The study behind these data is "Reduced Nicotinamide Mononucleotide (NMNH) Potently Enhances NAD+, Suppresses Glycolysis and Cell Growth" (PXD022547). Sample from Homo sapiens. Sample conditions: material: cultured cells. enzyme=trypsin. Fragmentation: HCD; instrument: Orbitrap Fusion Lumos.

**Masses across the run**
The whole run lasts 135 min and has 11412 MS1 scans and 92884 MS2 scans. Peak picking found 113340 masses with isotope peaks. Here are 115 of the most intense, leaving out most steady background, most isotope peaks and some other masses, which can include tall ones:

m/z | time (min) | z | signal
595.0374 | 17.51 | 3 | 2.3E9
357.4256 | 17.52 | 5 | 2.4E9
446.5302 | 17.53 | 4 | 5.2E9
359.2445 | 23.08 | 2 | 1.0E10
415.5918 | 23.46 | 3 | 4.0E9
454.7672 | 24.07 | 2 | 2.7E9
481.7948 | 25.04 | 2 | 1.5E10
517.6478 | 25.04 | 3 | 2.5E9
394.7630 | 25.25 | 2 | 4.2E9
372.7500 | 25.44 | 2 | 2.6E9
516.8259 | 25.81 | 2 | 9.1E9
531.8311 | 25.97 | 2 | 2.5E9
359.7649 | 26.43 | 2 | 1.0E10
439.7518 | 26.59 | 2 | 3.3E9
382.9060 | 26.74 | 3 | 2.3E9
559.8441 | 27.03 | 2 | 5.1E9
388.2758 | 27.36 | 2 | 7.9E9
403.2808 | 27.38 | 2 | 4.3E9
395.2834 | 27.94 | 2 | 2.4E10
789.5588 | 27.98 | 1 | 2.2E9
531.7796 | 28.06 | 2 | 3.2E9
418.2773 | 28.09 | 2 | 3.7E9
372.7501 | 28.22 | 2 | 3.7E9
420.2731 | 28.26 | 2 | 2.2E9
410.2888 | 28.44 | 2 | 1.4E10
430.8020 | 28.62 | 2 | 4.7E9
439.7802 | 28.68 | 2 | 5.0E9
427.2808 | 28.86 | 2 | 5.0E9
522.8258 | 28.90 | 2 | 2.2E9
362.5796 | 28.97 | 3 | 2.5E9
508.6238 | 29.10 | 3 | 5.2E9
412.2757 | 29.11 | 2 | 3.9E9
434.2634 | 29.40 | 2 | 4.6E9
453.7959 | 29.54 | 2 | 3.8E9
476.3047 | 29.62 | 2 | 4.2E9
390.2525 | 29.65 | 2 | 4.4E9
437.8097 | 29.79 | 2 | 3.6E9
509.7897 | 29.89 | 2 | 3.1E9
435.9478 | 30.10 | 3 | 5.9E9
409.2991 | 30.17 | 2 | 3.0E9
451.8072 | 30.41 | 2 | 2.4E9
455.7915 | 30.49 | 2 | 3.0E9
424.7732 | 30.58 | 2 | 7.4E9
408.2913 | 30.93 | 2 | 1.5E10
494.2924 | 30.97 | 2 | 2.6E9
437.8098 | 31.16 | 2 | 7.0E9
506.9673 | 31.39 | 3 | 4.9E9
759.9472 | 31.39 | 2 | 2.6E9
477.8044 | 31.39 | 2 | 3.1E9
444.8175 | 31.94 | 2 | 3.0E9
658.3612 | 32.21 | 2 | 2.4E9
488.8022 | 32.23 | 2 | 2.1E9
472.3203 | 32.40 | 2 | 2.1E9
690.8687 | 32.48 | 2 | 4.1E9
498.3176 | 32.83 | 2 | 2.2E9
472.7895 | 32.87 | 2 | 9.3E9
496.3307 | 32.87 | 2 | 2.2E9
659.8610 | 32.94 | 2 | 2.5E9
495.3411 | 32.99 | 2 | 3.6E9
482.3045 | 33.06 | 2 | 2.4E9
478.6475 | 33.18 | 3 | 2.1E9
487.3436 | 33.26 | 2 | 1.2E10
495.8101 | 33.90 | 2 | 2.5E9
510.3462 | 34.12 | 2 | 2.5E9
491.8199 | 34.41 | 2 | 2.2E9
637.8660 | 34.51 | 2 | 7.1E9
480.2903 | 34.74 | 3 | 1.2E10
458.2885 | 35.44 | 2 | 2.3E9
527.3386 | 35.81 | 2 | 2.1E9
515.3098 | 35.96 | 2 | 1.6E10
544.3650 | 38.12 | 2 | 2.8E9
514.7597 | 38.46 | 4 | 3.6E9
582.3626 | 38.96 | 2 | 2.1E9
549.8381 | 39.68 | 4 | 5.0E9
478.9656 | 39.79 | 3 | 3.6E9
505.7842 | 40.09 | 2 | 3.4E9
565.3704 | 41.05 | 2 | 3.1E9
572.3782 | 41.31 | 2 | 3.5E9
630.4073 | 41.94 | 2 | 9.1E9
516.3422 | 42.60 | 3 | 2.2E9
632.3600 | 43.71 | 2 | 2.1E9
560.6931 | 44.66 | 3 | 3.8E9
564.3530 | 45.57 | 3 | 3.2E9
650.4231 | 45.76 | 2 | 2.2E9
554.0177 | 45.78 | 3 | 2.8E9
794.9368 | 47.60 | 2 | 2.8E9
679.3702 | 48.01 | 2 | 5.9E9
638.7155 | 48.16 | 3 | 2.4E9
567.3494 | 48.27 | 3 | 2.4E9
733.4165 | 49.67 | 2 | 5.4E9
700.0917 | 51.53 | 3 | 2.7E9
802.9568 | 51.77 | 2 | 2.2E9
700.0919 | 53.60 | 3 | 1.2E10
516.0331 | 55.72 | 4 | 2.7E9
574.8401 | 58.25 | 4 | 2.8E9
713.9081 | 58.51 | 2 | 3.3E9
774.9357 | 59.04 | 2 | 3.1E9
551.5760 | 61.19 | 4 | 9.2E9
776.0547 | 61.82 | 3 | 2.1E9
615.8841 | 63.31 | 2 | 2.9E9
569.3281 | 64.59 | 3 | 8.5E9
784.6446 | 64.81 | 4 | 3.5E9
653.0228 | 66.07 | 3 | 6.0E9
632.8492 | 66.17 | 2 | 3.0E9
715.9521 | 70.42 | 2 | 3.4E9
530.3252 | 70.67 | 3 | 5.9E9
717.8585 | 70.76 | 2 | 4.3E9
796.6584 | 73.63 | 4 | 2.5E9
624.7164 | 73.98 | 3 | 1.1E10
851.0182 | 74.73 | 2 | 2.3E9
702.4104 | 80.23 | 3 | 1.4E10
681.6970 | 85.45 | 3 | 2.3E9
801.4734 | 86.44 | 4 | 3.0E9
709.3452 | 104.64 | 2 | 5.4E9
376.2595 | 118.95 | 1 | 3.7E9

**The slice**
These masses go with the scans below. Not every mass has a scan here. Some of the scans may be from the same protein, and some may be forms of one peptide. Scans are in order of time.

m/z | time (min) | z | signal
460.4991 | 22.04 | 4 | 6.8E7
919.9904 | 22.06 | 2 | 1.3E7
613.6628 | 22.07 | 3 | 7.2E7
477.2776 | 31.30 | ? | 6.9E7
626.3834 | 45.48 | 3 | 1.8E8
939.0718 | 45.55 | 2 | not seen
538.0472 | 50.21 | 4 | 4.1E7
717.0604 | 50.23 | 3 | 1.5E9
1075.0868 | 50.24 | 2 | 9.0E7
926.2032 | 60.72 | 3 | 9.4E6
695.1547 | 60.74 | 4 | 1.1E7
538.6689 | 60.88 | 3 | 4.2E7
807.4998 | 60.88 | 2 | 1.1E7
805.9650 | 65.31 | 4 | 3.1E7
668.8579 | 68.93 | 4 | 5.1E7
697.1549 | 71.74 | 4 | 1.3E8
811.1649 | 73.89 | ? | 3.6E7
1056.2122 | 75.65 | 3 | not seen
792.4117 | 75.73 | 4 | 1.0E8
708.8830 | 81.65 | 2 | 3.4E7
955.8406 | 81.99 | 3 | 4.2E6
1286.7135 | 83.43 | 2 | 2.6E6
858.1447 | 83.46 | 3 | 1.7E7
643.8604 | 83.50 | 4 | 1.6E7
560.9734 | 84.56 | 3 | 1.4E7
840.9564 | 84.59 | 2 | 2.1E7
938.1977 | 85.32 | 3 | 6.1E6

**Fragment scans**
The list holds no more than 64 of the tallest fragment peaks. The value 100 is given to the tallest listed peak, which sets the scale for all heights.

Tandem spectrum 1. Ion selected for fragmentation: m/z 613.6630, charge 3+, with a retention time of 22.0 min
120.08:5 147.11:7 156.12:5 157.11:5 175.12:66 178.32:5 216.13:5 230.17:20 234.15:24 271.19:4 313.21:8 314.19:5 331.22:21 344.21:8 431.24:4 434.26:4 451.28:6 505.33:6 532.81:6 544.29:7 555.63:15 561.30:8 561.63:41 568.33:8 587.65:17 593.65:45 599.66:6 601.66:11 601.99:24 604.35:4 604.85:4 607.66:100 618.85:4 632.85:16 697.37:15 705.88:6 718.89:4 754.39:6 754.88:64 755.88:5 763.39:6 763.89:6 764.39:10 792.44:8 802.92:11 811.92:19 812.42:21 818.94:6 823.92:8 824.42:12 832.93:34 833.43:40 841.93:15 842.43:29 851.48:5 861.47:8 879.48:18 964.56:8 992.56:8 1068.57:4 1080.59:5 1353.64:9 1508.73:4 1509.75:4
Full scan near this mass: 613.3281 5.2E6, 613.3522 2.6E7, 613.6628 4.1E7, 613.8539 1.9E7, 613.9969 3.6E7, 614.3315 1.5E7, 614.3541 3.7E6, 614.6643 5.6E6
Peak labels:
- 175.12: y1 +R
- 331.22: y2 +R
- 344.21: b1 +[TMT6plex]-N
- 544.29: b3 +AE
- 451.28: b4++ +K[TMT6plex]
- 532.81: b5++ +Y
- 568.33: b6++ +A
- 632.85: b7++ +E
- 697.37: b8++ +E
- 754.88: b9++ +D
- 832.93: b10++ +R
- 157.11: y1-H2O
- 313.21: y2-H2O
- 314.19: y2-NH3
- 824.42: b10-NH3++
- 607.66: precursor-H2O+++
- 230.17: intact tag
- 833.43: b10++ M+1
Candidates, best first:
  [TMT6plex]-NAEK[TMT6plex]YAEEDRR (prob. 0.99)
Source protein: Stress-70 protein, mitochondrial (HSPA9, P38646)

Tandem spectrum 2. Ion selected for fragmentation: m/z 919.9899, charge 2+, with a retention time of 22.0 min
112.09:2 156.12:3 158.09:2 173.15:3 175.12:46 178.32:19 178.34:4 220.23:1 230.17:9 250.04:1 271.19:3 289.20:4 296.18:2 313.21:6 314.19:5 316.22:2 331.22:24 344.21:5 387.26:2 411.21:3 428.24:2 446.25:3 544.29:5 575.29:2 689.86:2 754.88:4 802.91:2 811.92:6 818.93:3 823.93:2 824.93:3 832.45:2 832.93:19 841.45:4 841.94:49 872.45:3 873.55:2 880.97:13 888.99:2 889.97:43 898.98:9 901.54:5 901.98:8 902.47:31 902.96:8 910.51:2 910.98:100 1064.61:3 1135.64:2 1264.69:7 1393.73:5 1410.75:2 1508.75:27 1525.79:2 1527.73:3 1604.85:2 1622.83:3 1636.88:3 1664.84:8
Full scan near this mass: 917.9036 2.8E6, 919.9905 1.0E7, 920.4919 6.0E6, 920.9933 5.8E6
The same neutral mass as scan 1, in a different charge state and at about the same time. Recurring here: scan 1's b1, b3, b9++, b10++, y1 and y2.
Peak labels:
- 175.12: y1 +R
- 331.22: y2 +R
- 446.25: y3 +D
- 575.29: y4 +E
- 344.21: b1 +[TMT6plex]-N
- 544.29: b3 +AE
- 901.54: b4 +K[TMT6plex]
- 1064.61: b5 +Y
- 1135.64: b6 +A
- 1264.69: b7 +E
- 1393.73: b8 +E
- 1508.75: b9 +D
- 754.88: b9++
- 1664.84: b10 +R
- 832.93: b10++
- 158.09: y1-NH3
- 313.21: y2-H2O
- 314.19: y2-NH3
- 428.24: y3-H2O
- 823.93: b10-H2O++
- 316.22: a1
- 387.26: a2
- 873.55: a4
- 910.98: precursor-H2O++
- 112.09: imm(R-NH3)
- 230.17: intact tag
Candidates, best first:
  [TMT6plex]-NAEK[TMT6plex]YAEEDRR (prob. 0.99)
Source protein: Stress-70 protein, mitochondrial (HSPA9, P38646)

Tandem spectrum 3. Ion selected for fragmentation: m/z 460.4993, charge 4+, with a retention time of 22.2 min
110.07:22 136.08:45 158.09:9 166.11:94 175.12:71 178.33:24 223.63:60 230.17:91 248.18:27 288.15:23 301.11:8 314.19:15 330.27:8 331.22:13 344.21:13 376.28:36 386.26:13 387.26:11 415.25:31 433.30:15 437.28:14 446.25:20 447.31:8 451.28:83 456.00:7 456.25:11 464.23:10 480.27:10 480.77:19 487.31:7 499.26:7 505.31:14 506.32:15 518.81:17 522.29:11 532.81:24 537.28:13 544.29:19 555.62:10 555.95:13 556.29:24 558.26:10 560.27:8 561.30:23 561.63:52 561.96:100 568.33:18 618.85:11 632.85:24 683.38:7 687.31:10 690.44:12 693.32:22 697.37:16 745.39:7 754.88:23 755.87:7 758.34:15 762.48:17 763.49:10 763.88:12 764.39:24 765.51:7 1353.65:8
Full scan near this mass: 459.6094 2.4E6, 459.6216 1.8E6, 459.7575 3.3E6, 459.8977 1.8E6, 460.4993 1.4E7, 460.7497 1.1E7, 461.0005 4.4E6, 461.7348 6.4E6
Same neutral mass as scan 1, in a different charge state and at about the same time. Recurring here: scan 1's b4++, b5++, b6++, b7++, b8++, b9++, y1 and y2.
Peak labels:
- 175.12: y1 +R
- 331.22: y2 +R
- 166.11: y2++
- 446.25: y3 +D
- 223.63: y3++
- 288.15: y4++ +E
- 499.26: y10+++
- 344.21: b1 +[TMT6plex]-N
- 415.25: b2 +A
- 544.29: b3 +E
- 451.28: b4++ +K[TMT6plex]
- 532.81: b5++ +Y
- 568.33: b6++ +A
- 632.85: b7++ +E
- 697.37: b8++ +E
- 754.88: b9++ +D
- 158.09: y1-NH3
- 314.19: y2-NH3
- 558.26: y4-NH3
- 687.31: y5-NH3
- 758.34: y6-NH3
- 387.26: a2
- 456.00: precursor-H2O++++
- 456.25: precursor-NH3++++
- 487.31: internal-EK[TMT6plex]
- 136.08: imm(Y)
- 230.17: intact tag
Candidates, best first:
  [TMT6plex]-NAEK[TMT6plex]YAEEDRR (prob. 0.99)
Source protein: Stress-70 protein, mitochondrial (HSPA9, P38646)

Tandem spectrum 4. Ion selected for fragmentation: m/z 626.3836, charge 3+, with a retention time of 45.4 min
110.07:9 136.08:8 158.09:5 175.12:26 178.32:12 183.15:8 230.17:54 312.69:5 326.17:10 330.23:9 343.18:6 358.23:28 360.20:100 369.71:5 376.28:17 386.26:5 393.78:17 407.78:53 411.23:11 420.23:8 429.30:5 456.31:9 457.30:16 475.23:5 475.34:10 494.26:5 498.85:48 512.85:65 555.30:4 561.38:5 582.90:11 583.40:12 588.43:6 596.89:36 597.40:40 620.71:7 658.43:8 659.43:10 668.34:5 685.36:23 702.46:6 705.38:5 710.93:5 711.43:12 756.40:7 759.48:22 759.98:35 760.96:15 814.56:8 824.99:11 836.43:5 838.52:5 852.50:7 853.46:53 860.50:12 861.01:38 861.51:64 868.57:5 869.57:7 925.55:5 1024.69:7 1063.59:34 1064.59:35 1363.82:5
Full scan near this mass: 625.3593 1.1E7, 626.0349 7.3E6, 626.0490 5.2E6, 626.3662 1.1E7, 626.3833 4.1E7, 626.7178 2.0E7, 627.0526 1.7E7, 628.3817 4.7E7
Peak labels:
- 175.12: y1 +R
- 360.20: y3 +GQ
- 475.23: y4 +D
- 685.36: y6 +PL
- 343.18: y6++
- 756.40: y7 +A
- 853.46: y8 +P
- 1063.59: y10 +PL
- 710.93: y11++ +K[TMT6plex]
- 358.23: b1 +[TMT6plex]-Q
- 457.30: b2 +V
- 814.56: b3 +K[TMT6plex]
- 407.78: b3++
- 456.31: b4++ +P
- 1024.69: b5 +L
- 512.85: b5++
- 561.38: b6++ +P
- 596.89: b7++ +A
- 759.48: b10++ +PLD
- 158.09: y1-NH3
- 668.34: y6-NH3
- 836.43: y8-NH3
- 330.23: a1
- 429.30: a2
- 620.71: precursor-NH3+++
- 326.17: internal-PLD
- 494.26: internal-PAPLD
- 230.17: intact tag
- 597.40: b7++ M+1
- 759.98: b10++ M+1
- 1064.59: y10 M+1
Candidates, best first:
  [TMT6plex]-QVK[TMT6plex]PLPAPLDGQR (prob. 0.99)
Source protein: U4/U6 small nuclear ribonucleoprotein Prp31 (PRPF31, Q8WWY3)

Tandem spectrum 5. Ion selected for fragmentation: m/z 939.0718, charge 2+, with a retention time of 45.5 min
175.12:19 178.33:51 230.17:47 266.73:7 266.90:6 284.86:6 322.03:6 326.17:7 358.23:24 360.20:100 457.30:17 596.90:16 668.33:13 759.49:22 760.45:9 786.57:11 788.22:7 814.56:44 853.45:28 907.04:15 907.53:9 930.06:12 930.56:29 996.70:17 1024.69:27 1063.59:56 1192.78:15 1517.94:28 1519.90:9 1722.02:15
Same neutral mass as scan 4, at another charge and at about the same time. Shared peaks include that scan's b3, b5, b7++, b10++, y1, y3, y8 and y10.
Peak labels:
- 175.12: y1 +R
- 360.20: y3 +GQ
- 853.45: y8
- 1063.59: y10 +PL
- 1519.90: y12 +VK[TMT6plex]
- 760.45: y12++
- 358.23: b1 +[TMT6plex]-Q
- 457.30: b2 +V
- 814.56: b3 +K[TMT6plex]
- 1024.69: b5 +PL
- 1192.78: b7 +PA
- 596.90: b7++
- 1517.94: b10 +PLD
- 759.49: b10++
- 668.33: y6-NH3
- 786.57: a3
- 996.70: a5
- 930.06: precursor-H2O++
- 930.56: precursor-NH3++
- 230.17: intact tag
Candidates, best first:
  [TMT6plex]-QVK[TMT6plex]PLPAPLDGQR (prob. 0.99)
Source protein: U4/U6 small nuclear ribonucleoprotein Prp31 (PRPF31, Q8WWY3)

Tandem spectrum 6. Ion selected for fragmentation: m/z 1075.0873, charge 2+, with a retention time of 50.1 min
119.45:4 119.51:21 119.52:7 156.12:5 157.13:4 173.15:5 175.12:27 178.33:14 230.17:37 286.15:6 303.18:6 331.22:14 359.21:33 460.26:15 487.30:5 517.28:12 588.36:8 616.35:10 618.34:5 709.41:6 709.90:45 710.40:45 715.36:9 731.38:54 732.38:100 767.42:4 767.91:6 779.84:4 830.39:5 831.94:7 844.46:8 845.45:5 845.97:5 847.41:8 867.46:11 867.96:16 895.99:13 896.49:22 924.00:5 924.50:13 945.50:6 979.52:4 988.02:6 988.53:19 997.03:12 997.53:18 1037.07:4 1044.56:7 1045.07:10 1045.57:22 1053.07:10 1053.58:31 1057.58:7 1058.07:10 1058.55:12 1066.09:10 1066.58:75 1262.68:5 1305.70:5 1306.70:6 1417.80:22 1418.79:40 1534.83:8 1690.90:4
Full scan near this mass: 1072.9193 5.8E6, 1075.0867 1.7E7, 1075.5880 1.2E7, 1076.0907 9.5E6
Peak labels:
- 175.12: y1 +R
- 303.18: y2 +Q
- 487.30: y4 +AL
- 618.34: y5 +M
- 732.38: y6 +N
- 847.41: y7 +D
- 1305.70: y9 +TK[TMT6plex]
- 1418.79: y10 +L
- 709.90: y10++
- 767.42: y11++ +D
- 845.45: y13++ +GV
- 895.99: y14++ +T
- 359.21: b1 +[TMT6plex]-E
- 460.26: b2 +T
- 517.28: b3 +G
- 616.35: b4 +V
- 731.38: b5 +D
- 844.46: b6 +L
- 945.50: b7 +T
- 1417.80: b9 +K[TMT6plex]D
- 709.41: b9++
- 831.94: b11++ +NM
- 867.46: b12++ +A
- 924.00: b13++ +L
- 988.02: b14++ +Q
- 286.15: y2-NH3
- 715.36: y6-NH3
- 830.39: y7-NH3
- 979.52: b14-NH3++
- 331.22: a1
- 588.36: a4
- 1066.09: precursor-H2O++
- 1066.58: precursor-NH3++
- 230.17: intact tag
- 710.40: y10++ M+1
- 767.91: y11++ M+1
- 867.96: b12++ M+1
- 896.49: y14++ M+1
- 1306.70: y9 M+1
Candidates, best first:
  [TMT6plex]-ETGVDLTK[TMT6plex]DNMALQR (prob. 0.99)
Source protein: Stress-70 protein, mitochondrial (HSPA9, P38646)

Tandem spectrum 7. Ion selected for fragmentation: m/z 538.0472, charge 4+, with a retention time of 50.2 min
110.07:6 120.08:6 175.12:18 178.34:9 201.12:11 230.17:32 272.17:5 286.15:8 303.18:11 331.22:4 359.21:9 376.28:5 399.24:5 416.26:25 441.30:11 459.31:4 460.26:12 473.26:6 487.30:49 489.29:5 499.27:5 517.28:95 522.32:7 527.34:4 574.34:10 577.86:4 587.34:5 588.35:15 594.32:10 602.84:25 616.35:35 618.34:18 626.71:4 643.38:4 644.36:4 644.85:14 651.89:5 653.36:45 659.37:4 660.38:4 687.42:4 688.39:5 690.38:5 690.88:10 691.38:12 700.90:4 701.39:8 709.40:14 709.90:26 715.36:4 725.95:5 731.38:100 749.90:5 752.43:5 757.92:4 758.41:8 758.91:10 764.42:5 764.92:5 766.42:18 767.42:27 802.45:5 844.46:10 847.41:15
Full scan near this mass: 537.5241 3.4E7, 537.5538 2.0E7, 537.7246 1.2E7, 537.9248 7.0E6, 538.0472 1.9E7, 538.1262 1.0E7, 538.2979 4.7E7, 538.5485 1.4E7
Same neutral mass as scan 6, at another charge and at about the same time. The peaks in common include scan 6's b9++, y1, y2, y4, y5, y7, y10++ and y11++.
Peak labels:
- 175.12: y1 +R
- 303.18: y2 +Q
- 416.26: y3 +L
- 487.30: y4 +A
- 618.34: y5 +M
- 847.41: y7 +DN
- 602.84: y8++ +K[TMT6plex]
- 653.36: y9++ +T
- 709.90: y10++ +L
- 767.42: y11++ +D
- 359.21: b1 +[TMT6plex]-E
- 460.26: b2 +T
- 517.28: b3 +G
- 616.35: b4 +V
- 731.38: b5 +D
- 844.46: b6 +L
- 651.89: b8++ +TK[TMT6plex]
- 709.40: b9++ +D
- 766.42: b10++ +N
- 286.15: y2-NH3
- 399.24: y3-NH3
- 594.32: y8-NH3++
- 644.36: y9-H2O++
- 644.85: y9-NH3++
- 701.39: y10-NH3++
- 758.41: y11-H2O++
- 758.91: y11-NH3++
- 499.27: b3-H2O
- 643.38: b8-NH3++
- 331.22: a1
- 489.29: a3
- 588.35: a4
- 441.30: internal-TK[TMT6plex]-H2O
- 459.31: internal-TK[TMT6plex]
- 574.34: internal-TK[TMT6plex]D
- 587.34: internal-K[TMT6plex]DN
- 687.42: internal-DLTK[TMT6plex]
- 688.39: internal-TK[TMT6plex]DN
- 230.17: intact tag
Candidates, best first:
  [TMT6plex]-ETGVDLTK[TMT6plex]DNMALQR (prob. 0.99)
Source protein: Stress-70 protein, mitochondrial (HSPA9, P38646)

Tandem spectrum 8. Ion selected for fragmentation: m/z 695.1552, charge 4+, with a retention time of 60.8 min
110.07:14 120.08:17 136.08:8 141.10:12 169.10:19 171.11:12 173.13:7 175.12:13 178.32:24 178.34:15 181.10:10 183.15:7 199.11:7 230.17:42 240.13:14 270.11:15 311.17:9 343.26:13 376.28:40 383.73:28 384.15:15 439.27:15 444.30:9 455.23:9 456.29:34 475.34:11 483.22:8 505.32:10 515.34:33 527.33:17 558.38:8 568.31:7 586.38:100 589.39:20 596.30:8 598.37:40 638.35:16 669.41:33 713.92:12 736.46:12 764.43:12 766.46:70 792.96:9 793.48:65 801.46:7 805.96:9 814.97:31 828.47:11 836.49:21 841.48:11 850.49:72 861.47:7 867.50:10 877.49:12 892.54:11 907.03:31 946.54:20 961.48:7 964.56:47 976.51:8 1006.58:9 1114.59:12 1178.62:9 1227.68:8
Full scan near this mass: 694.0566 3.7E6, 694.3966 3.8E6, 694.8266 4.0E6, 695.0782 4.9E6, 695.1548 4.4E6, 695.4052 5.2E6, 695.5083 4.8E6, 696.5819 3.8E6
Peak labels:
- 175.12: y1 +R
- 456.29: y4 +PAI
- 527.33: y5 +A
- 598.37: y6 +A
- 669.41: y7 +A
- 766.46: y8 +P
- 383.73: y8++
- 964.56: y10 +PT
- 343.26: b1 +[TMT6plex]-L
- 444.30: b2 +T
- 515.34: b3 +A
- 586.38: b4 +A
- 713.92: b10++
- 814.97: b12++ +TT
- 850.49: b13++ +A
- 907.03: b14++ +L
- 439.27: y4-NH3
- 946.54: y10-H2O
- 805.96: b12-H2O++
- 841.48: b13-H2O++
- 558.38: a4
- 141.10: internal-AP-CO
- 169.10: internal-AP
- 171.11: internal-PT-CO
- 181.10: internal-PT-H2O
- 199.11: internal-PT
- 240.13: internal-AAP
- 311.17: internal-PAAA
- 230.17: intact tag
Candidates, best first:
  [TMT6plex]-LTAAPPSSK[TMT6plex]DTTALPTPAAAPAIR isolated at M+1 (prob. 0.99)
Source protein: Isoform 2 of Immortalization up-regulated protein (IMUP, Q9GZP8-2)

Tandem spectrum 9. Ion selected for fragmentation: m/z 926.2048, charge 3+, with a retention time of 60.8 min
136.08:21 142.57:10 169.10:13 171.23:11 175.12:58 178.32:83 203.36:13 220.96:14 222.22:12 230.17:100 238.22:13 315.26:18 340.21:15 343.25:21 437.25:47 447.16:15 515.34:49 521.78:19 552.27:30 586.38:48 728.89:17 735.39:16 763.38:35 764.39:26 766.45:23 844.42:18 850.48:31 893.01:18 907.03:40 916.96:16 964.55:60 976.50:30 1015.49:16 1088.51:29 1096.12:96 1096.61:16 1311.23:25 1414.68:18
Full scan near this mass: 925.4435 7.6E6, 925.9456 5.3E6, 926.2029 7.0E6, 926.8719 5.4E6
Peak labels:
- 175.12: y1 +R
- 766.45: y8
- 964.55: y10 +PT
- 1096.12: y20++
- 343.25: b1 +[TMT6plex]-L
- 515.34: b3 +TA
- 586.38: b4 +A
- 850.48: b13++
- 907.03: b14++ +L
- 315.26: a1
- 230.17: intact tag
Candidates, best first:
  [TMT6plex]-LTAAPPSSK[TMT6plex]DTTALPTPAAAPAIR (prob. 0.90)
Source protein: Isoform 2 of Immortalization up-regulated protein (IMUP, Q9GZP8-2)

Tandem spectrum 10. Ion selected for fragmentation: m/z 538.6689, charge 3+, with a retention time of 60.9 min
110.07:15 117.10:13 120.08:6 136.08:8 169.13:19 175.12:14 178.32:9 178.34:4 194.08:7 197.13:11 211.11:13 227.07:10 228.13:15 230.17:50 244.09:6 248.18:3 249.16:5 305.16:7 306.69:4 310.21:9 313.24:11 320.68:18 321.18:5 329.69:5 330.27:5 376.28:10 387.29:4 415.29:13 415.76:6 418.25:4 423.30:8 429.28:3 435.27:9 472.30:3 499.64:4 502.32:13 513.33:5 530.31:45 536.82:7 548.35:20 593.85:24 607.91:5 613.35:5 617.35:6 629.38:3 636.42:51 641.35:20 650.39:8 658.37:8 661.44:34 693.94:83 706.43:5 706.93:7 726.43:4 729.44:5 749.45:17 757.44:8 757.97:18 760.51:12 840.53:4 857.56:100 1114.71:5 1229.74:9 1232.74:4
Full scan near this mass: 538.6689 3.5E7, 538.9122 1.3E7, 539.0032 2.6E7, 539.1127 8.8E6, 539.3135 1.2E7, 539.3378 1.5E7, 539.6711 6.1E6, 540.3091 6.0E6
Peak labels:
- 175.12: y1 +R
- 435.27: y3 +LF
- 548.35: y4 +L
- 661.44: y5 +I
- 760.51: y6 +V
- 857.56: y7 +P
- 429.28: y7++
- 607.91: y8++ +K[TMT6plex]
- 636.42: y9++ +G
- 693.94: y10++ +D
- 757.97: y11++ +Q
- 228.13: b2 +VQ
- 757.44: b5 +DGK[TMT6plex]
- 305.16: y2-NH3
- 418.25: y3-NH3
- 840.53: y7-NH3
- 749.45: y11-NH3++
- 211.11: b2-NH3
- 729.44: a5
- 169.13: internal-PV-CO
- 197.13: internal-PV
- 244.09: internal-QD
- 310.21: internal-PVI
- 387.29: internal-GK[TMT6plex]-CO
- 415.29: internal-GK[TMT6plex]
- 423.30: internal-PVIL
- 530.31: internal-DGK[TMT6plex]
- 658.37: internal-QDGK[TMT6plex]
- 120.08: imm(F)
- 230.17: intact tag
Candidates, best first:
  VQDGK[TMT6plex]PVILLFR (prob. 0.99)
Source protein: Aladin (AAAS, Q9NRG9)

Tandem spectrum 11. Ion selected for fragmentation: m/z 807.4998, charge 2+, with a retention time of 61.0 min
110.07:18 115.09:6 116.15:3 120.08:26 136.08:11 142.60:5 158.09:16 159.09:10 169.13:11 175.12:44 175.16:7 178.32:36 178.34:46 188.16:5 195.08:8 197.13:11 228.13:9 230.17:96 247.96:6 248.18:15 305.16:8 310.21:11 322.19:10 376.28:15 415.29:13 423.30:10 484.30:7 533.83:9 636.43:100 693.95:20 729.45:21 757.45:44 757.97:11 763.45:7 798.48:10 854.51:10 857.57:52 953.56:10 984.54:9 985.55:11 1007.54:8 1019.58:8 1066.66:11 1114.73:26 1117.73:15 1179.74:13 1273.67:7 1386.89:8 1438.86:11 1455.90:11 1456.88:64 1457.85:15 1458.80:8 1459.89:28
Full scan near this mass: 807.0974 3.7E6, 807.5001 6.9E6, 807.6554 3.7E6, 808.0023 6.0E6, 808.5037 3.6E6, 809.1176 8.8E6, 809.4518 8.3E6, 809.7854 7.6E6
The same neutral mass as scan 10, at another charge and at about the same time. Shared peaks include that scan's b2, b5, y1, y7, y9++, y10++ and y11++.
Peak labels:
- 175.12: y1 +R
- 322.19: y2 +F
- 857.57: y7
- 636.43: y9++ +GK[TMT6plex]
- 1386.89: y10 +D
- 693.95: y10++
- 757.97: y11++ +Q
- 228.13: b2 +VQ
- 757.45: b5 +DGK[TMT6plex]
- 854.51: b6 +P
- 953.56: b7 +V
- 1066.66: b8 +I
- 533.83: b8++
- 1179.74: b9 +L
- 158.09: y1-NH3
- 305.16: y2-NH3
- 729.45: a5
- 169.13: internal-PV-CO
- 197.13: internal-PV
- 310.21: internal-PVI
- 415.29: internal-GK[TMT6plex]
- 423.30: internal-PVIL
- 120.08: imm(F)
- 230.17: intact tag
Candidates, best first:
  VQDGK[TMT6plex]PVILLFR (prob. 0.99)
Source protein: Aladin (AAAS, Q9NRG9)

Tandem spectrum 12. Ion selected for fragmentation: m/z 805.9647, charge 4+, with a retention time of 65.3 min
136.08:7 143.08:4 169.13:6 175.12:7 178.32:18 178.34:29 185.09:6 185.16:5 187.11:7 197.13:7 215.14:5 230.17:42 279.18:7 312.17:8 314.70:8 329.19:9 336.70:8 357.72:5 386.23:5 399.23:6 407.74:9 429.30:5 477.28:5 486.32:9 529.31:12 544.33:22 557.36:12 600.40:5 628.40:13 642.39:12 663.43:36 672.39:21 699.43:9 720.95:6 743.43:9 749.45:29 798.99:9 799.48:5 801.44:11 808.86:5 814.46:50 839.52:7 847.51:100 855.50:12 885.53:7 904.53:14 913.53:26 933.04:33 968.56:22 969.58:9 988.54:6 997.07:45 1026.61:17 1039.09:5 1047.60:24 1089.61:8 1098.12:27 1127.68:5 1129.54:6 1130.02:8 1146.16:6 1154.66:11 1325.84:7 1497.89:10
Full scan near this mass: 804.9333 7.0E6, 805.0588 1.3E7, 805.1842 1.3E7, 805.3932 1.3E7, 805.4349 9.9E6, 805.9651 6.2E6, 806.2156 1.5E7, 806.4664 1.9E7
Peak labels:
- 175.12: y1 +R
- 329.19: y3 +GP
- 529.31: y5 +TV
- 642.39: y6 +I
- 855.50: y8 +NV
- 1325.84: y10 +K[TMT6plex]L
- 663.43: y10++
- 720.95: y11++ +D
- 1497.89: y12 +G
- 749.45: y12++
- 798.99: y13++ +V
- 847.51: y14++ +P
- 904.53: y15++ +N
- 933.04: y16++ +G
- 968.56: y17++ +A
- 997.07: y18++ +G
- 1047.60: y19++ +T
- 1098.12: y20++ +T
- 1154.66: y21++ +L
- 143.08: b2 +AA
- 628.40: b4 +QK[TMT6plex]
- 314.70: b4++
- 699.43: b5 +A
- 814.46: b6 +D
- 407.74: b6++
- 913.53: b7 +V
- 1026.61: b8 +L
- 1127.68: b9 +T
- 312.17: y3-NH3
- 1039.09: y19-NH3++
- 1089.61: y20-NH3++
- 1146.16: y21-NH3++
- 600.40: a4
- 885.53: a7
- 169.13: internal-PV-CO
- 197.13: internal-PV
- 215.14: internal-LT
- 429.30: internal-K[TMT6plex]A
- 486.32: internal-QK[TMT6plex]
- 544.33: internal-K[TMT6plex]AD
- 557.36: internal-AQK[TMT6plex]
- 672.39: internal-QK[TMT6plex]AD
- 839.52: internal-PVGDK[TMT6plex]L
- 230.17: intact tag
Candidates, best first:
  AAQK[TMT6plex]ADVLTTGAGNPVGDK[TMT6plex]LNVITVGPR (prob. 0.99)
Source protein: Catalase (CAT, P04040)

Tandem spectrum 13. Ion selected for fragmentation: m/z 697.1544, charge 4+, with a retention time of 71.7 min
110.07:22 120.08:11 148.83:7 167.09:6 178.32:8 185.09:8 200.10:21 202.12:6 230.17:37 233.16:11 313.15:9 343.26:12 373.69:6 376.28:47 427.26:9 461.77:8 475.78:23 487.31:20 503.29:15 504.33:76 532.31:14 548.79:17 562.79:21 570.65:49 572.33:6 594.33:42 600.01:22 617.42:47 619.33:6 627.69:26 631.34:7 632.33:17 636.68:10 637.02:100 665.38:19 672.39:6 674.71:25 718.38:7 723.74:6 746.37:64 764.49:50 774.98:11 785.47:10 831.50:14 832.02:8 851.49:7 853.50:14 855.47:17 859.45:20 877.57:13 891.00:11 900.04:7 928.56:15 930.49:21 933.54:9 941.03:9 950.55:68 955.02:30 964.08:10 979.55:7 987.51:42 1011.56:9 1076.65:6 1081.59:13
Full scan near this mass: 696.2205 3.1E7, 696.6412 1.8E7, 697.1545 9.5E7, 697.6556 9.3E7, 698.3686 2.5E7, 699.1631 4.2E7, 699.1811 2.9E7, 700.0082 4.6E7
Peak labels:
- 376.28: y1 +K[TMT6plex]
- 504.33: y2 +Q
- 617.42: y3 +I
- 764.49: y4 +F
- 877.57: y5 +I
- 774.98: y9++
- 900.04: y11++ +HL
- 928.56: y12++ +G
- 964.08: y13++ +A
- 343.26: b1 +[TMT6plex]-L
- 503.29: b2 +C[Carbamidomethyl]
- 632.33: b3 +E
- 746.37: b4 +N
- 859.45: b5 +I
- 930.49: b6 +A
- 987.51: b7 +G
- 562.79: b8++ +H
- 619.33: b9++ +L
- 532.31: b10+++ +K[TMT6plex]
- 855.47: b11++ +D
- 570.65: b11+++
- 891.00: b12++ +A
- 594.33: b12+++
- 955.02: b13++ +Q
- 637.02: b13+++
- 1011.56: b14++ +I
- 674.71: b14+++
- 723.74: b15+++ +F
- 487.31: y2-NH3
- 718.38: a4
- 200.10: internal-AQ
- 672.39: internal-K[TMT6plex]DAQ
- 110.07: imm(H)
- 120.08: imm(F)
- 230.17: intact tag
Candidates, best first:
  [TMT6plex]-LC[Carbamidomethyl]ENIAGHLK[TMT6plex]DAQIFIQK[TMT6plex] (prob. 0.70)
  [TMT6plex]-LC[Carbamidomethyl]ENIAGHLK[TMT6plex]DAQLFIQK[TMT6plex] (prob. 0.30)
Source protein: Catalase (CAT, P04040)

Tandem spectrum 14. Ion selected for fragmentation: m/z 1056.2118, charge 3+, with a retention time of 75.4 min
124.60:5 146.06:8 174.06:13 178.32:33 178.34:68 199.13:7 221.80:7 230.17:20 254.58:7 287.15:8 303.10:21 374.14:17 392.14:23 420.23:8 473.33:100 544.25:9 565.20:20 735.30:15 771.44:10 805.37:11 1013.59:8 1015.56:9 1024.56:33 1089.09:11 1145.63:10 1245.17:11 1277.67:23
Peak labels:
- 473.33: y2 +PK[TMT6plex]
- 420.23: y6++
- 1277.67: y12
- 1024.56: y17++
- 1089.09: y18++ +E
- 1145.63: y19++ +L
- 1245.17: y22++ +GAA
- 174.06: b1 +[Acetyl]-M
- 303.10: b2 +E
- 565.20: b4 +FD
- 735.30: b6 +LG
- 1015.56: y17-H2O++
- 146.06: a1
- 374.14: internal-EFD-H2O
- 392.14: internal-EFD
- 230.17: intact tag
Candidates, best first:
  [Acetyl]-MEFDLGAALEPTSQK[TMT6plex]PGVGAGHGGDPK[TMT6plex] (prob. 0.90)
Source protein: Isoform 2 of Immortalization up-regulated protein (IMUP, Q9GZP8-2) (or a close relative)

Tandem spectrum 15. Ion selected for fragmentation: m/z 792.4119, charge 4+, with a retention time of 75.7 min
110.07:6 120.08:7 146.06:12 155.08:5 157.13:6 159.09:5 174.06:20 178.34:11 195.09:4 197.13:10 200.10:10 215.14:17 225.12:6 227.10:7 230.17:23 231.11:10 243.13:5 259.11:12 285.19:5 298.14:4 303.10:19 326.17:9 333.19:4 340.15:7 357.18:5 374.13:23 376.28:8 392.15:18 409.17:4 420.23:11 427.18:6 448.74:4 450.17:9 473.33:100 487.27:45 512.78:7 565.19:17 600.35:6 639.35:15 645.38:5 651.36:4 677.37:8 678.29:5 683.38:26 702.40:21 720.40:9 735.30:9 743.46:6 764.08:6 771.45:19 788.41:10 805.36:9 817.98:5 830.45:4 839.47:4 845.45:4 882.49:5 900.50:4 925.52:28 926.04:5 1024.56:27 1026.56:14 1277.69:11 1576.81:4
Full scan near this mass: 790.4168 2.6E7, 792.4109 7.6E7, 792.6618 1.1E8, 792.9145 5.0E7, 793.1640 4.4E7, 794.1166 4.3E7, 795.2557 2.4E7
Same neutral mass as scan 14, in a different charge state and at about the same time. The peaks in common include that scan's b1, b2, b4, b6, y2, y6++, y12 and y17++.
Peak labels:
- 376.28: y1 +K[TMT6plex]
- 473.33: y2 +P
- 645.38: y4 +GD
- 702.40: y5 +G
- 839.47: y6 +H
- 420.23: y6++
- 448.74: y7++ +G
- 512.78: y9++ +GA
- 1277.69: y12 +PGV
- 639.35: y12++
- 817.98: y13++ +K[TMT6plex]
- 925.52: y15++ +SQ
- 1024.56: y17++ +PT
- 683.38: y17+++
- 764.08: y19+++ +LE
- 830.45: y22+++ +GAA
- 174.06: b1 +[Acetyl]-M
- 303.10: b2 +E
- 450.17: b3 +F
- 565.19: b4 +D
- 678.29: b5 +L
- 735.30: b6 +G
- 146.06: a1
- 155.08: internal-PG
- 195.09: internal-GH
- 200.10: internal-GAA
- 215.14: internal-LE-CO
- 225.12: internal-LE-H2O
- 227.10: internal-EP
- 243.13: internal-LE
- 357.18: internal-DLGA
- 374.13: internal-EFD-H2O
- 392.15: internal-EFD
- 771.45: internal-PTSQK[TMT6plex]
- 110.07: imm(H)
- 120.08: imm(F)
- 230.17: intact tag
Candidates, best first:
  [Acetyl]-MEFDLGAALEPTSQK[TMT6plex]PGVGAGHGGDPK[TMT6plex] (prob. 0.99)
Source protein: Isoform 2 of Immortalization up-regulated protein (IMUP, Q9GZP8-2) (or a close relative)

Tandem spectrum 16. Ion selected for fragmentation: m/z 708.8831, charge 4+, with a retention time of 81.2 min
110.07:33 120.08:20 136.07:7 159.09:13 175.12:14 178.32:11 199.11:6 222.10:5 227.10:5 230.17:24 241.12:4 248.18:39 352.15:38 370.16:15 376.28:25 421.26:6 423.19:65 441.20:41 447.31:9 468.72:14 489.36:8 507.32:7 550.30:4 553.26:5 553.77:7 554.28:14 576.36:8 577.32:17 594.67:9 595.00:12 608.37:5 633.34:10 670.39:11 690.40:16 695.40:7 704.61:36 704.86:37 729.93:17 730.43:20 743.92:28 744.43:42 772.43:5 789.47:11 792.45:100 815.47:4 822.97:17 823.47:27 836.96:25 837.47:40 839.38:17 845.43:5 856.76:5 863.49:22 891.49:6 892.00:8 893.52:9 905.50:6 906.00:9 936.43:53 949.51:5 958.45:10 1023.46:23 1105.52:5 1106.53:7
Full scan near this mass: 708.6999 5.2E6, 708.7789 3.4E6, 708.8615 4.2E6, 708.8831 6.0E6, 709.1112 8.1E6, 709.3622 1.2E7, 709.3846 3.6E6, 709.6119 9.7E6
Peak labels: no assignments
Candidates, best first: unknown

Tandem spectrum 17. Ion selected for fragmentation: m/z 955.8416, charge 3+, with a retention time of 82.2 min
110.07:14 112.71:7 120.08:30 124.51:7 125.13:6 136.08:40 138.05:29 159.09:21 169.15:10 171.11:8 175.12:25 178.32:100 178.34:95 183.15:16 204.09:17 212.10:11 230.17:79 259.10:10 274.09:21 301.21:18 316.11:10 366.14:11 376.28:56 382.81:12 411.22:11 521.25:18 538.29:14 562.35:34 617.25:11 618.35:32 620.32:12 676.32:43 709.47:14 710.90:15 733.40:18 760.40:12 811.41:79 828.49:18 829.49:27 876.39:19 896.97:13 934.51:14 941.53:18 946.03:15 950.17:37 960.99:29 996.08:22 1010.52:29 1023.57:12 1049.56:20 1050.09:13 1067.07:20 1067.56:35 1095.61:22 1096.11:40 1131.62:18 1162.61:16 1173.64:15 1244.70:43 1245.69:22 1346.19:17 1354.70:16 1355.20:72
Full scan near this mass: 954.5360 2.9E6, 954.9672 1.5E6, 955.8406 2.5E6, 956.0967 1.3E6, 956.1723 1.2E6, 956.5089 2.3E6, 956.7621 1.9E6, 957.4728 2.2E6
Peak labels:
- 175.12: y1 +R
- 521.25: y5
- 620.32: y6 +V
- 733.40: y7 +L
- 1131.62: y11
- 1244.70: y12 +I
- 946.03: y16++
- 1095.61: y19++ +AEV
- 301.21: b1 +[TMT6plex]-A
- 676.32: b4 +MQ[Deamidated]D
- 876.39: b6 +AE
- 811.41: b11++
- 960.99: b14++ +IGE
- 1010.52: b15++ +V
- 1067.07: b16++ +I
- 1346.19: b22++
- 828.49: y8-H2O
- 950.17: precursor-NH3+++
- 230.17: intact tag
- 1067.56: b16++ M+1
- 1096.11: y19++ M+1
Candidates, best first:
  [TMT6plex]-AMQ[Deamidated]DAEVSK[TMT6plex]SDIGEVILVGGMTR (prob. 0.90)
Source protein: Stress-70 protein, mitochondrial (HSPA9, P38646)

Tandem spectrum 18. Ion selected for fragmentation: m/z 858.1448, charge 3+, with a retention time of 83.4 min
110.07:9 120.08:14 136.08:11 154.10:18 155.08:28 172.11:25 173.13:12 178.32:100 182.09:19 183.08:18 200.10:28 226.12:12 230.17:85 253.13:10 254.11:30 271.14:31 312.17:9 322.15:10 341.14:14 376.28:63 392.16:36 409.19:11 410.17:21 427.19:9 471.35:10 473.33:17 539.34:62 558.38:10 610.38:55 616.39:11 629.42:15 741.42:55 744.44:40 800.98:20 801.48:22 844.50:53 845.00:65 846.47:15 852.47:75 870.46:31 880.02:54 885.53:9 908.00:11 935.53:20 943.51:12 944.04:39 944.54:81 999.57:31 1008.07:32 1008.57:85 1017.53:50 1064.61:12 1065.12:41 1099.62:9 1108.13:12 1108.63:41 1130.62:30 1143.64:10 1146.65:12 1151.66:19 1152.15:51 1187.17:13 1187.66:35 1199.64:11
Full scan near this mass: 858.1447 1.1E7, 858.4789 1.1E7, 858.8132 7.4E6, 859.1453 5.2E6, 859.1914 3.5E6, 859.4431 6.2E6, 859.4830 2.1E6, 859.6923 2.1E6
Peak labels:
- 376.28: y1 +K[TMT6plex]
- 539.34: y2 +Y
- 610.38: y3 +A
- 741.42: y4 +M
- 870.46: y5 +E
- 1017.53: y6 +F
- 1130.62: y7 +L
- 744.44: y8++ +K[TMT6plex]
- 800.98: y9++ +L
- 844.50: y10++ +S
- 880.02: y11++ +A
- 944.04: y12++ +Q
- 1008.07: y13++ +Q
- 1064.61: y14++ +L
- 1108.13: y15++ +S
- 1151.66: y16++ +S
- 1187.17: y17++ +A
- 200.10: b2 +QA
- 271.14: b3 +A
- 935.53: y12-NH3++
- 999.57: y13-NH3++
- 1099.62: y15-NH3++
- 182.09: b2-H2O
- 183.08: b2-NH3
- 253.13: b3-H2O
- 254.11: b3-NH3
- 341.14: b4-NH3
- 427.19: b5-H2O
- 908.00: b15-NH3++
- 172.11: a2
- 852.47: precursor-NH3+++
- 471.35: internal-LK[TMT6plex]
- 558.38: internal-SLK[TMT6plex]
- 629.42: internal-ASLK[TMT6plex]
- 120.08: imm(F)
- 136.08: imm(Y)
- 230.17: intact tag
- 801.48: y9++ M+1
- 845.00: y10++ M+1
- 944.54: y12++ M+1
- 1187.66: y17++ M+1
Candidates, best first:
  QAASSLQQASLK[TMT6plex]LFEMAYK[TMT6plex] (prob. 0.99)
Source protein: Stress-70 protein, mitochondrial (HSPA9, P38646)

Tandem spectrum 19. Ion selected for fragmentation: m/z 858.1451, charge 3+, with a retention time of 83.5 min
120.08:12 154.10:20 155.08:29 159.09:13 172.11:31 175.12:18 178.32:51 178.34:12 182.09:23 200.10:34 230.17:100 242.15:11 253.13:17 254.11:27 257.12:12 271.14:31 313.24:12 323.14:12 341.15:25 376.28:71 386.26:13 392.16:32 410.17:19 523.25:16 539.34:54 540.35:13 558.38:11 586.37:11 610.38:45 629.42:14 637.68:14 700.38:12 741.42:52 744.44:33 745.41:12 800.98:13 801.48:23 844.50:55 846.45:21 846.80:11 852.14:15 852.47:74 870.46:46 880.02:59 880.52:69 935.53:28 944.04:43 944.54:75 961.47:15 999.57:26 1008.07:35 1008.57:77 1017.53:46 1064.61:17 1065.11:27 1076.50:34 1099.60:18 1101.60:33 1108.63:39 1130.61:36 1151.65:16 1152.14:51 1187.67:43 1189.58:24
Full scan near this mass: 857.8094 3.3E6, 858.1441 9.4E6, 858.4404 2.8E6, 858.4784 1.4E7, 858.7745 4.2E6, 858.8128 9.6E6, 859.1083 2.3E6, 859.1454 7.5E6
Same precursor as scan 18 and at about the same time. The peaks in common include scan 18's y8++, y9++, y10++, y11++, y12++, y13++, y14++ and y16++.
Peak labels:
- 376.28: y1 +K[TMT6plex]
- 539.34: y2 +Y
- 610.38: y3 +A
- 741.42: y4 +M
- 870.46: y5 +E
- 1017.53: y6 +F
- 1130.61: y7 +L
- 744.44: y8++ +K[TMT6plex]
- 800.98: y9++ +L
- 844.50: y10++ +S
- 880.02: y11++ +A
- 944.04: y12++ +Q
- 1008.07: y13++ +Q
- 1064.61: y14++ +L
- 1151.65: y16++ +SS
- 200.10: b2 +QA
- 271.14: b3 +A
- 935.53: y12-NH3++
- 999.57: y13-NH3++
- 182.09: b2-H2O
- 253.13: b3-H2O
- 254.11: b3-NH3
- 341.15: b4-NH3
- 172.11: a2
- 852.14: precursor-H2O+++
- 852.47: precursor-NH3+++
- 242.15: internal-LQ
- 257.12: internal-QQ
- 558.38: internal-SLK[TMT6plex]
- 629.42: internal-ASLK[TMT6plex]
- 120.08: imm(F)
- 230.17: intact tag
- 801.48: y9++ M+1
- 880.52: y11++ M+1
- 944.54: y12++ M+1
- 1008.57: y13++ M+1
- 1065.11: y14++ M+1
Candidates, best first:
  QAASSLQQASLK[TMT6plex]LFEMAYK[TMT6plex] (prob. 0.99)
Source protein: Stress-70 protein, mitochondrial (HSPA9, P38646)

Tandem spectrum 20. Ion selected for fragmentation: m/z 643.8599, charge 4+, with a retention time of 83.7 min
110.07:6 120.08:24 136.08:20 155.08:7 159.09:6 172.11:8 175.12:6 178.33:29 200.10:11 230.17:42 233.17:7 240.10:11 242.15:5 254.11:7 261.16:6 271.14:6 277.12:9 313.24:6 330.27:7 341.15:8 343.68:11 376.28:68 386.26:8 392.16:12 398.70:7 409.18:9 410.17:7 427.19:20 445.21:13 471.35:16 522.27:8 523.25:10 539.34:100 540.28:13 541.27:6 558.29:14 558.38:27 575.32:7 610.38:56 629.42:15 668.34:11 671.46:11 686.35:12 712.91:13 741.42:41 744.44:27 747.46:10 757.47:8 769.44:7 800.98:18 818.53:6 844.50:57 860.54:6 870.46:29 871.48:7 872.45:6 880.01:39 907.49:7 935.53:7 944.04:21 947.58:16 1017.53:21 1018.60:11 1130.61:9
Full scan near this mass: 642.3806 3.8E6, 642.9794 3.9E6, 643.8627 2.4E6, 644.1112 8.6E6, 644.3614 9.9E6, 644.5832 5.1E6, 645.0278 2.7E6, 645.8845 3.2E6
The same neutral mass as scan 18, in a different charge state and at about the same time. Shared peaks include scan 18's y5, y6, y7, y8++, y9++, y10++, y11++ and y12++.
Peak labels:
- 376.28: y1 +K[TMT6plex]
- 539.34: y2 +Y
- 610.38: y3 +A
- 741.42: y4 +M
- 870.46: y5 +E
- 1017.53: y6 +F
- 1130.61: y7 +L
- 744.44: y8++ +K[TMT6plex]
- 800.98: y9++ +L
- 844.50: y10++ +S
- 880.01: y11++ +A
- 944.04: y12++ +Q
- 200.10: b2 +QA
- 271.14: b3 +A
- 445.21: b5 +SS
- 558.29: b6 +L
- 686.35: b7 +Q
- 935.53: y12-NH3++
- 254.11: b3-NH3
- 341.15: b4-NH3
- 427.19: b5-H2O
- 540.28: b6-H2O
- 668.34: b7-H2O
- 712.91: b12-H2O++
- 172.11: a2
- 233.17: internal-LF-CO
- 242.15: internal-LQ
- 261.16: internal-LF
- 277.12: internal-FE
- 471.35: internal-LK[TMT6plex]
- 558.38: internal-SLK[TMT6plex]
- 629.42: internal-ASLK[TMT6plex]
- 671.46: internal-SLK[TMT6plex]L
- 747.46: internal-K[TMT6plex]LFE
- 120.08: imm(F)
- 136.08: imm(Y)
- 230.17: intact tag
Candidates, best first:
  QAASSLQQASLK[TMT6plex]LFEMAYK[TMT6plex] (prob. 0.99)
Source protein: Stress-70 protein, mitochondrial (HSPA9, P38646)

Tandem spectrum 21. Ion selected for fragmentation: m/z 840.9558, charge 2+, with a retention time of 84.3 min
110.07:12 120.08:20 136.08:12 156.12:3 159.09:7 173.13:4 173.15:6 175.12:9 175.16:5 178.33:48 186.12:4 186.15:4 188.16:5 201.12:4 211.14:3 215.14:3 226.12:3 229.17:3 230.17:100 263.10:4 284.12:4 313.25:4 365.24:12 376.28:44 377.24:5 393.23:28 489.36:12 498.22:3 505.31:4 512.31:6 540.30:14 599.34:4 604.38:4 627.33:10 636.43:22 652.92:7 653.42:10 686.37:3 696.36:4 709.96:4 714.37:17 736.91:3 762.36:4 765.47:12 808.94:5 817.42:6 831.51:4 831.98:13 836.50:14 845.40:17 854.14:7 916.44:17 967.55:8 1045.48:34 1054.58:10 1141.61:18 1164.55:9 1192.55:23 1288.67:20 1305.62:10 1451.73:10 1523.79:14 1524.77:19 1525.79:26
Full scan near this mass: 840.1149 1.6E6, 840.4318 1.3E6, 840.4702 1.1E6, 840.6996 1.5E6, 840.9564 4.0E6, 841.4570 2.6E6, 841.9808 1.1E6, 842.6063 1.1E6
Peak labels:
- 376.28: y1 +K[TMT6plex]
- 489.36: y2 +L
- 636.43: y3 +F
- 765.47: y4 +E
- 836.50: y5 +A
- 967.55: y6 +M
- 1054.58: y7 +S
- 1141.61: y8 +S
- 1288.67: y9 +F
- 393.23: b1 +[TMT6plex]-Y
- 540.30: b2 +F
- 627.33: b3 +S
- 714.37: b4 +S
- 845.40: b5 +M
- 916.44: b6 +A
- 1045.48: b7 +E
- 1192.55: b8 +F
- 1305.62: b9 +L
- 696.36: b4-H2O
- 365.24: a1
- 512.31: a2
- 599.34: a3
- 686.37: a4
- 1164.55: a8
- 120.08: imm(F)
- 136.08: imm(Y)
- 230.17: intact tag
Candidates, best first:
  [TMT6plex]-YFSSMAEFLK[TMT6plex] (prob. 0.99)
Source protein: U4/U6 small nuclear ribonucleoprotein Prp31 (PRPF31, Q8WWY3)

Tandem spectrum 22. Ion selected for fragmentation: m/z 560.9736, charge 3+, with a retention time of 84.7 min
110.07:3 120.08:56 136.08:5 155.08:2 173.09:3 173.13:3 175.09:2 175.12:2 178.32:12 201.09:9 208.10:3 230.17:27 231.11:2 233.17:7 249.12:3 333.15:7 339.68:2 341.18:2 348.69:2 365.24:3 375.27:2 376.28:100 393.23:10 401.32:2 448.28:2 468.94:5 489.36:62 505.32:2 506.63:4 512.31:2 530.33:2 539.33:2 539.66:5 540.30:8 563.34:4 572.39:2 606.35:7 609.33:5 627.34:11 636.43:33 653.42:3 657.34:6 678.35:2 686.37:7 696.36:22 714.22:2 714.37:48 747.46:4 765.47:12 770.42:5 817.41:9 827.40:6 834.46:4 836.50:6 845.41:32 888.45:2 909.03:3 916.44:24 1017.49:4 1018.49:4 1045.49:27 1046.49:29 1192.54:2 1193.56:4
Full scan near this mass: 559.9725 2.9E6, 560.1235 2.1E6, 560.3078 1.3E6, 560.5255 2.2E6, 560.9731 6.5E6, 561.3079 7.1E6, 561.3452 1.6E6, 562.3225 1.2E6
Same neutral mass as scan 21, in a different charge state and at about the same time. The peaks in common include scan 21's b5, b6, b7, y1, y2, y3, y4 and y5.
Peak labels:
- 376.28: y1 +K[TMT6plex]
- 489.36: y2 +L
- 636.43: y3 +F
- 765.47: y4 +E
- 836.50: y5 +A
- 393.23: b1 +[TMT6plex]-Y
- 540.30: b2 +F
- 627.34: b3 +S
- 714.37: b4 +S
- 845.41: b5 +M
- 916.44: b6 +A
- 1045.49: b7 +E
- 747.46: y4-H2O
- 609.33: b3-H2O
- 696.36: b4-H2O
- 827.40: b5-H2O
- 365.24: a1
- 512.31: a2
- 686.37: a4
- 817.41: a5
- 888.45: a6
- 1017.49: a7
- 173.09: internal-AE-CO
- 201.09: internal-AE
- 120.08: imm(F)
- 136.08: imm(Y)
- 230.17: intact tag
- 1018.49: a7 M+1
- 1046.49: b7 M+1
Candidates, best first:
  [TMT6plex]-YFSSMAEFLK[TMT6plex] (prob. 0.99)
Source protein: U4/U6 small nuclear ribonucleoprotein Prp31 (PRPF31, Q8WWY3)

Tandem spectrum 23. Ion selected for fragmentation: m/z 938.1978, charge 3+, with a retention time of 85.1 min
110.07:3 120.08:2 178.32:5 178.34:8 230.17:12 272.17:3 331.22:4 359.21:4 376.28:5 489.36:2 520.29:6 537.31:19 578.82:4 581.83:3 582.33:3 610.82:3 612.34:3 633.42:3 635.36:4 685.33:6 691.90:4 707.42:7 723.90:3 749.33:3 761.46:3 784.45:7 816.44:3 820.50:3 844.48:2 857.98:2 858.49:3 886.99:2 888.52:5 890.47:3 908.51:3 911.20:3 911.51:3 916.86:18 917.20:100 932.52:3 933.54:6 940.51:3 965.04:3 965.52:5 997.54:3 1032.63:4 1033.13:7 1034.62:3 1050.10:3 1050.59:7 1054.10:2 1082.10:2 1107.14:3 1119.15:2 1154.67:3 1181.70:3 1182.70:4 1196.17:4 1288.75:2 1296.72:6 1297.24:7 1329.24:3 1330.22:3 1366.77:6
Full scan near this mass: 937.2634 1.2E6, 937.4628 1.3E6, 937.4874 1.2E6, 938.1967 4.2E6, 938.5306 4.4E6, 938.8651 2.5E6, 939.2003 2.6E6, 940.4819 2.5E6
Peak labels:
- 272.17: y2 +PR
- 537.31: y5 +PPA
- 707.42: y7 +GI
- 820.50: y8 +I
- 1034.62: y10 +TL
- 1181.70: y11 +F
- 1366.77: y13 +GQ
- 1032.63: y17++
- 359.21: b1 +[TMT6plex]-E
- 749.33: b5
- 610.82: b7++ +NK[TMT6plex]
- 723.90: b9++ +LL
- 816.44: b11++ +GQ
- 940.51: b13++ +FT
- 1082.10: b16++ +LIG
- 520.29: y5-NH3
- 685.33: b5-CH4SO
- 331.22: a1
- 916.86: precursor-CH4SO+++
- 932.52: precursor-NH3+++
- 120.08: imm(F)
- 230.17: intact tag
- 1033.13: y17++ M+1
- 1182.70: y11 M+1
Candidates, best first:
  [TMT6plex]-EM[Oxidation]AGDNK[TMT6plex]LLGQFTLIGIPPAPR (prob. 0.99)
Source protein: Stress-70 protein, mitochondrial (HSPA9, P38646)

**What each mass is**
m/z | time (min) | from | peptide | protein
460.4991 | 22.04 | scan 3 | [TMT6plex]-NAEK[TMT6plex]YAEEDRR | HSPA9
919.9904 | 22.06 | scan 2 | [TMT6plex]-NAEK[TMT6plex]YAEEDRR | HSPA9
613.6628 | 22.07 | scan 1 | [TMT6plex]-NAEK[TMT6plex]YAEEDRR | HSPA9
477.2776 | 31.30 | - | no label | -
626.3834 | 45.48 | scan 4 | [TMT6plex]-QVK[TMT6plex]PLPAPLDGQR | PRPF31
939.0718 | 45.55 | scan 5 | [TMT6plex]-QVK[TMT6plex]PLPAPLDGQR | PRPF31
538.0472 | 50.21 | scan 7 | [TMT6plex]-ETGVDLTK[TMT6plex]DNMALQR | HSPA9
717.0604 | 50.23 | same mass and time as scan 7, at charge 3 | [TMT6plex]-ETGVDLTK[TMT6plex]DNMALQR | HSPA9
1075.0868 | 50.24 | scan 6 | [TMT6plex]-ETGVDLTK[TMT6plex]DNMALQR | HSPA9
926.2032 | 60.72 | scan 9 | [TMT6plex]-LTAAPPSSK[TMT6plex]DTTALPTPAAAPAIR | IMUP
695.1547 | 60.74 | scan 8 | [TMT6plex]-LTAAPPSSK[TMT6plex]DTTALPTPAAAPAIR isolated at M+1 | IMUP
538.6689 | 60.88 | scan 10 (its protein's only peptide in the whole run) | VQDGK[TMT6plex]PVILLFR | AAAS (rests on one peptide)
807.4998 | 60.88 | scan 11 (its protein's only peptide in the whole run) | VQDGK[TMT6plex]PVILLFR | AAAS (rests on one peptide)
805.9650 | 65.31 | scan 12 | AAQK[TMT6plex]ADVLTTGAGNPVGDK[TMT6plex]LNVITVGPR | CAT
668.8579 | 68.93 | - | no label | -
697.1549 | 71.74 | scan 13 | [TMT6plex]-LC[Carbamidomethyl]ENIAGHLK[TMT6plex]DAQIFIQK[TMT6plex] (I or L uncertain) | CAT
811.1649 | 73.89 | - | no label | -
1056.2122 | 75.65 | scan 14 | [Acetyl]-MEFDLGAALEPTSQK[TMT6plex]PGVGAGHGGDPK[TMT6plex] | IMUP (or a close relative)
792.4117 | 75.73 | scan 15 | [Acetyl]-MEFDLGAALEPTSQK[TMT6plex]PGVGAGHGGDPK[TMT6plex] | IMUP (or a close relative)
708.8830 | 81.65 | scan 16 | no label | -
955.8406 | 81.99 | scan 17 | [TMT6plex]-AMQ[Deamidated]DAEVSK[TMT6plex]SDIGEVILVGGMTR | HSPA9
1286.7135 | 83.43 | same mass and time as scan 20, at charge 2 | QAASSLQQASLK[TMT6plex]LFEMAYK[TMT6plex] | HSPA9
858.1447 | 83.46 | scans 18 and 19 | QAASSLQQASLK[TMT6plex]LFEMAYK[TMT6plex] | HSPA9
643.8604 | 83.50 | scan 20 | QAASSLQQASLK[TMT6plex]LFEMAYK[TMT6plex] | HSPA9
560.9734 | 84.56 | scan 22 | [TMT6plex]-YFSSMAEFLK[TMT6plex] | PRPF31
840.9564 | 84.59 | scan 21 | [TMT6plex]-YFSSMAEFLK[TMT6plex] | PRPF31
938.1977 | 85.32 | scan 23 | [TMT6plex]-EM[Oxidation]AGDNK[TMT6plex]LLGQFTLIGIPPAPR | HSPA9

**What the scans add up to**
- Scans 1, 2, 3, 6, 7, 17, 18, 19, 20 and 23: 5 peptides of Stress-70 protein, mitochondrial (HSPA9, P38646). These scans cover residues 293-307, 369-391, 492-513, 564-574 and 635-653 of its 679 residues.
- Scans 4, 5, 21 and 22: 2 peptides of U4/U6 small nuclear ribonucleoprotein Prp31 (PRPF31, Q8WWY3). These scans cover residues 339-351 and 479-488 of its 499 residues.
- Scans 8, 9, 14 and 15: 2 peptides of Isoform 2 of Immortalization up-regulated protein (IMUP, Q9GZP8-2). These scans cover residues 1-27 and 59-82 of its 85 residues. 1 of the peptides could also come from a close relative.
- Scans 12 and 13: 2 peptides of Catalase (CAT, P04040). These scans cover residues 20-47 and 459-476 of its 527 residues.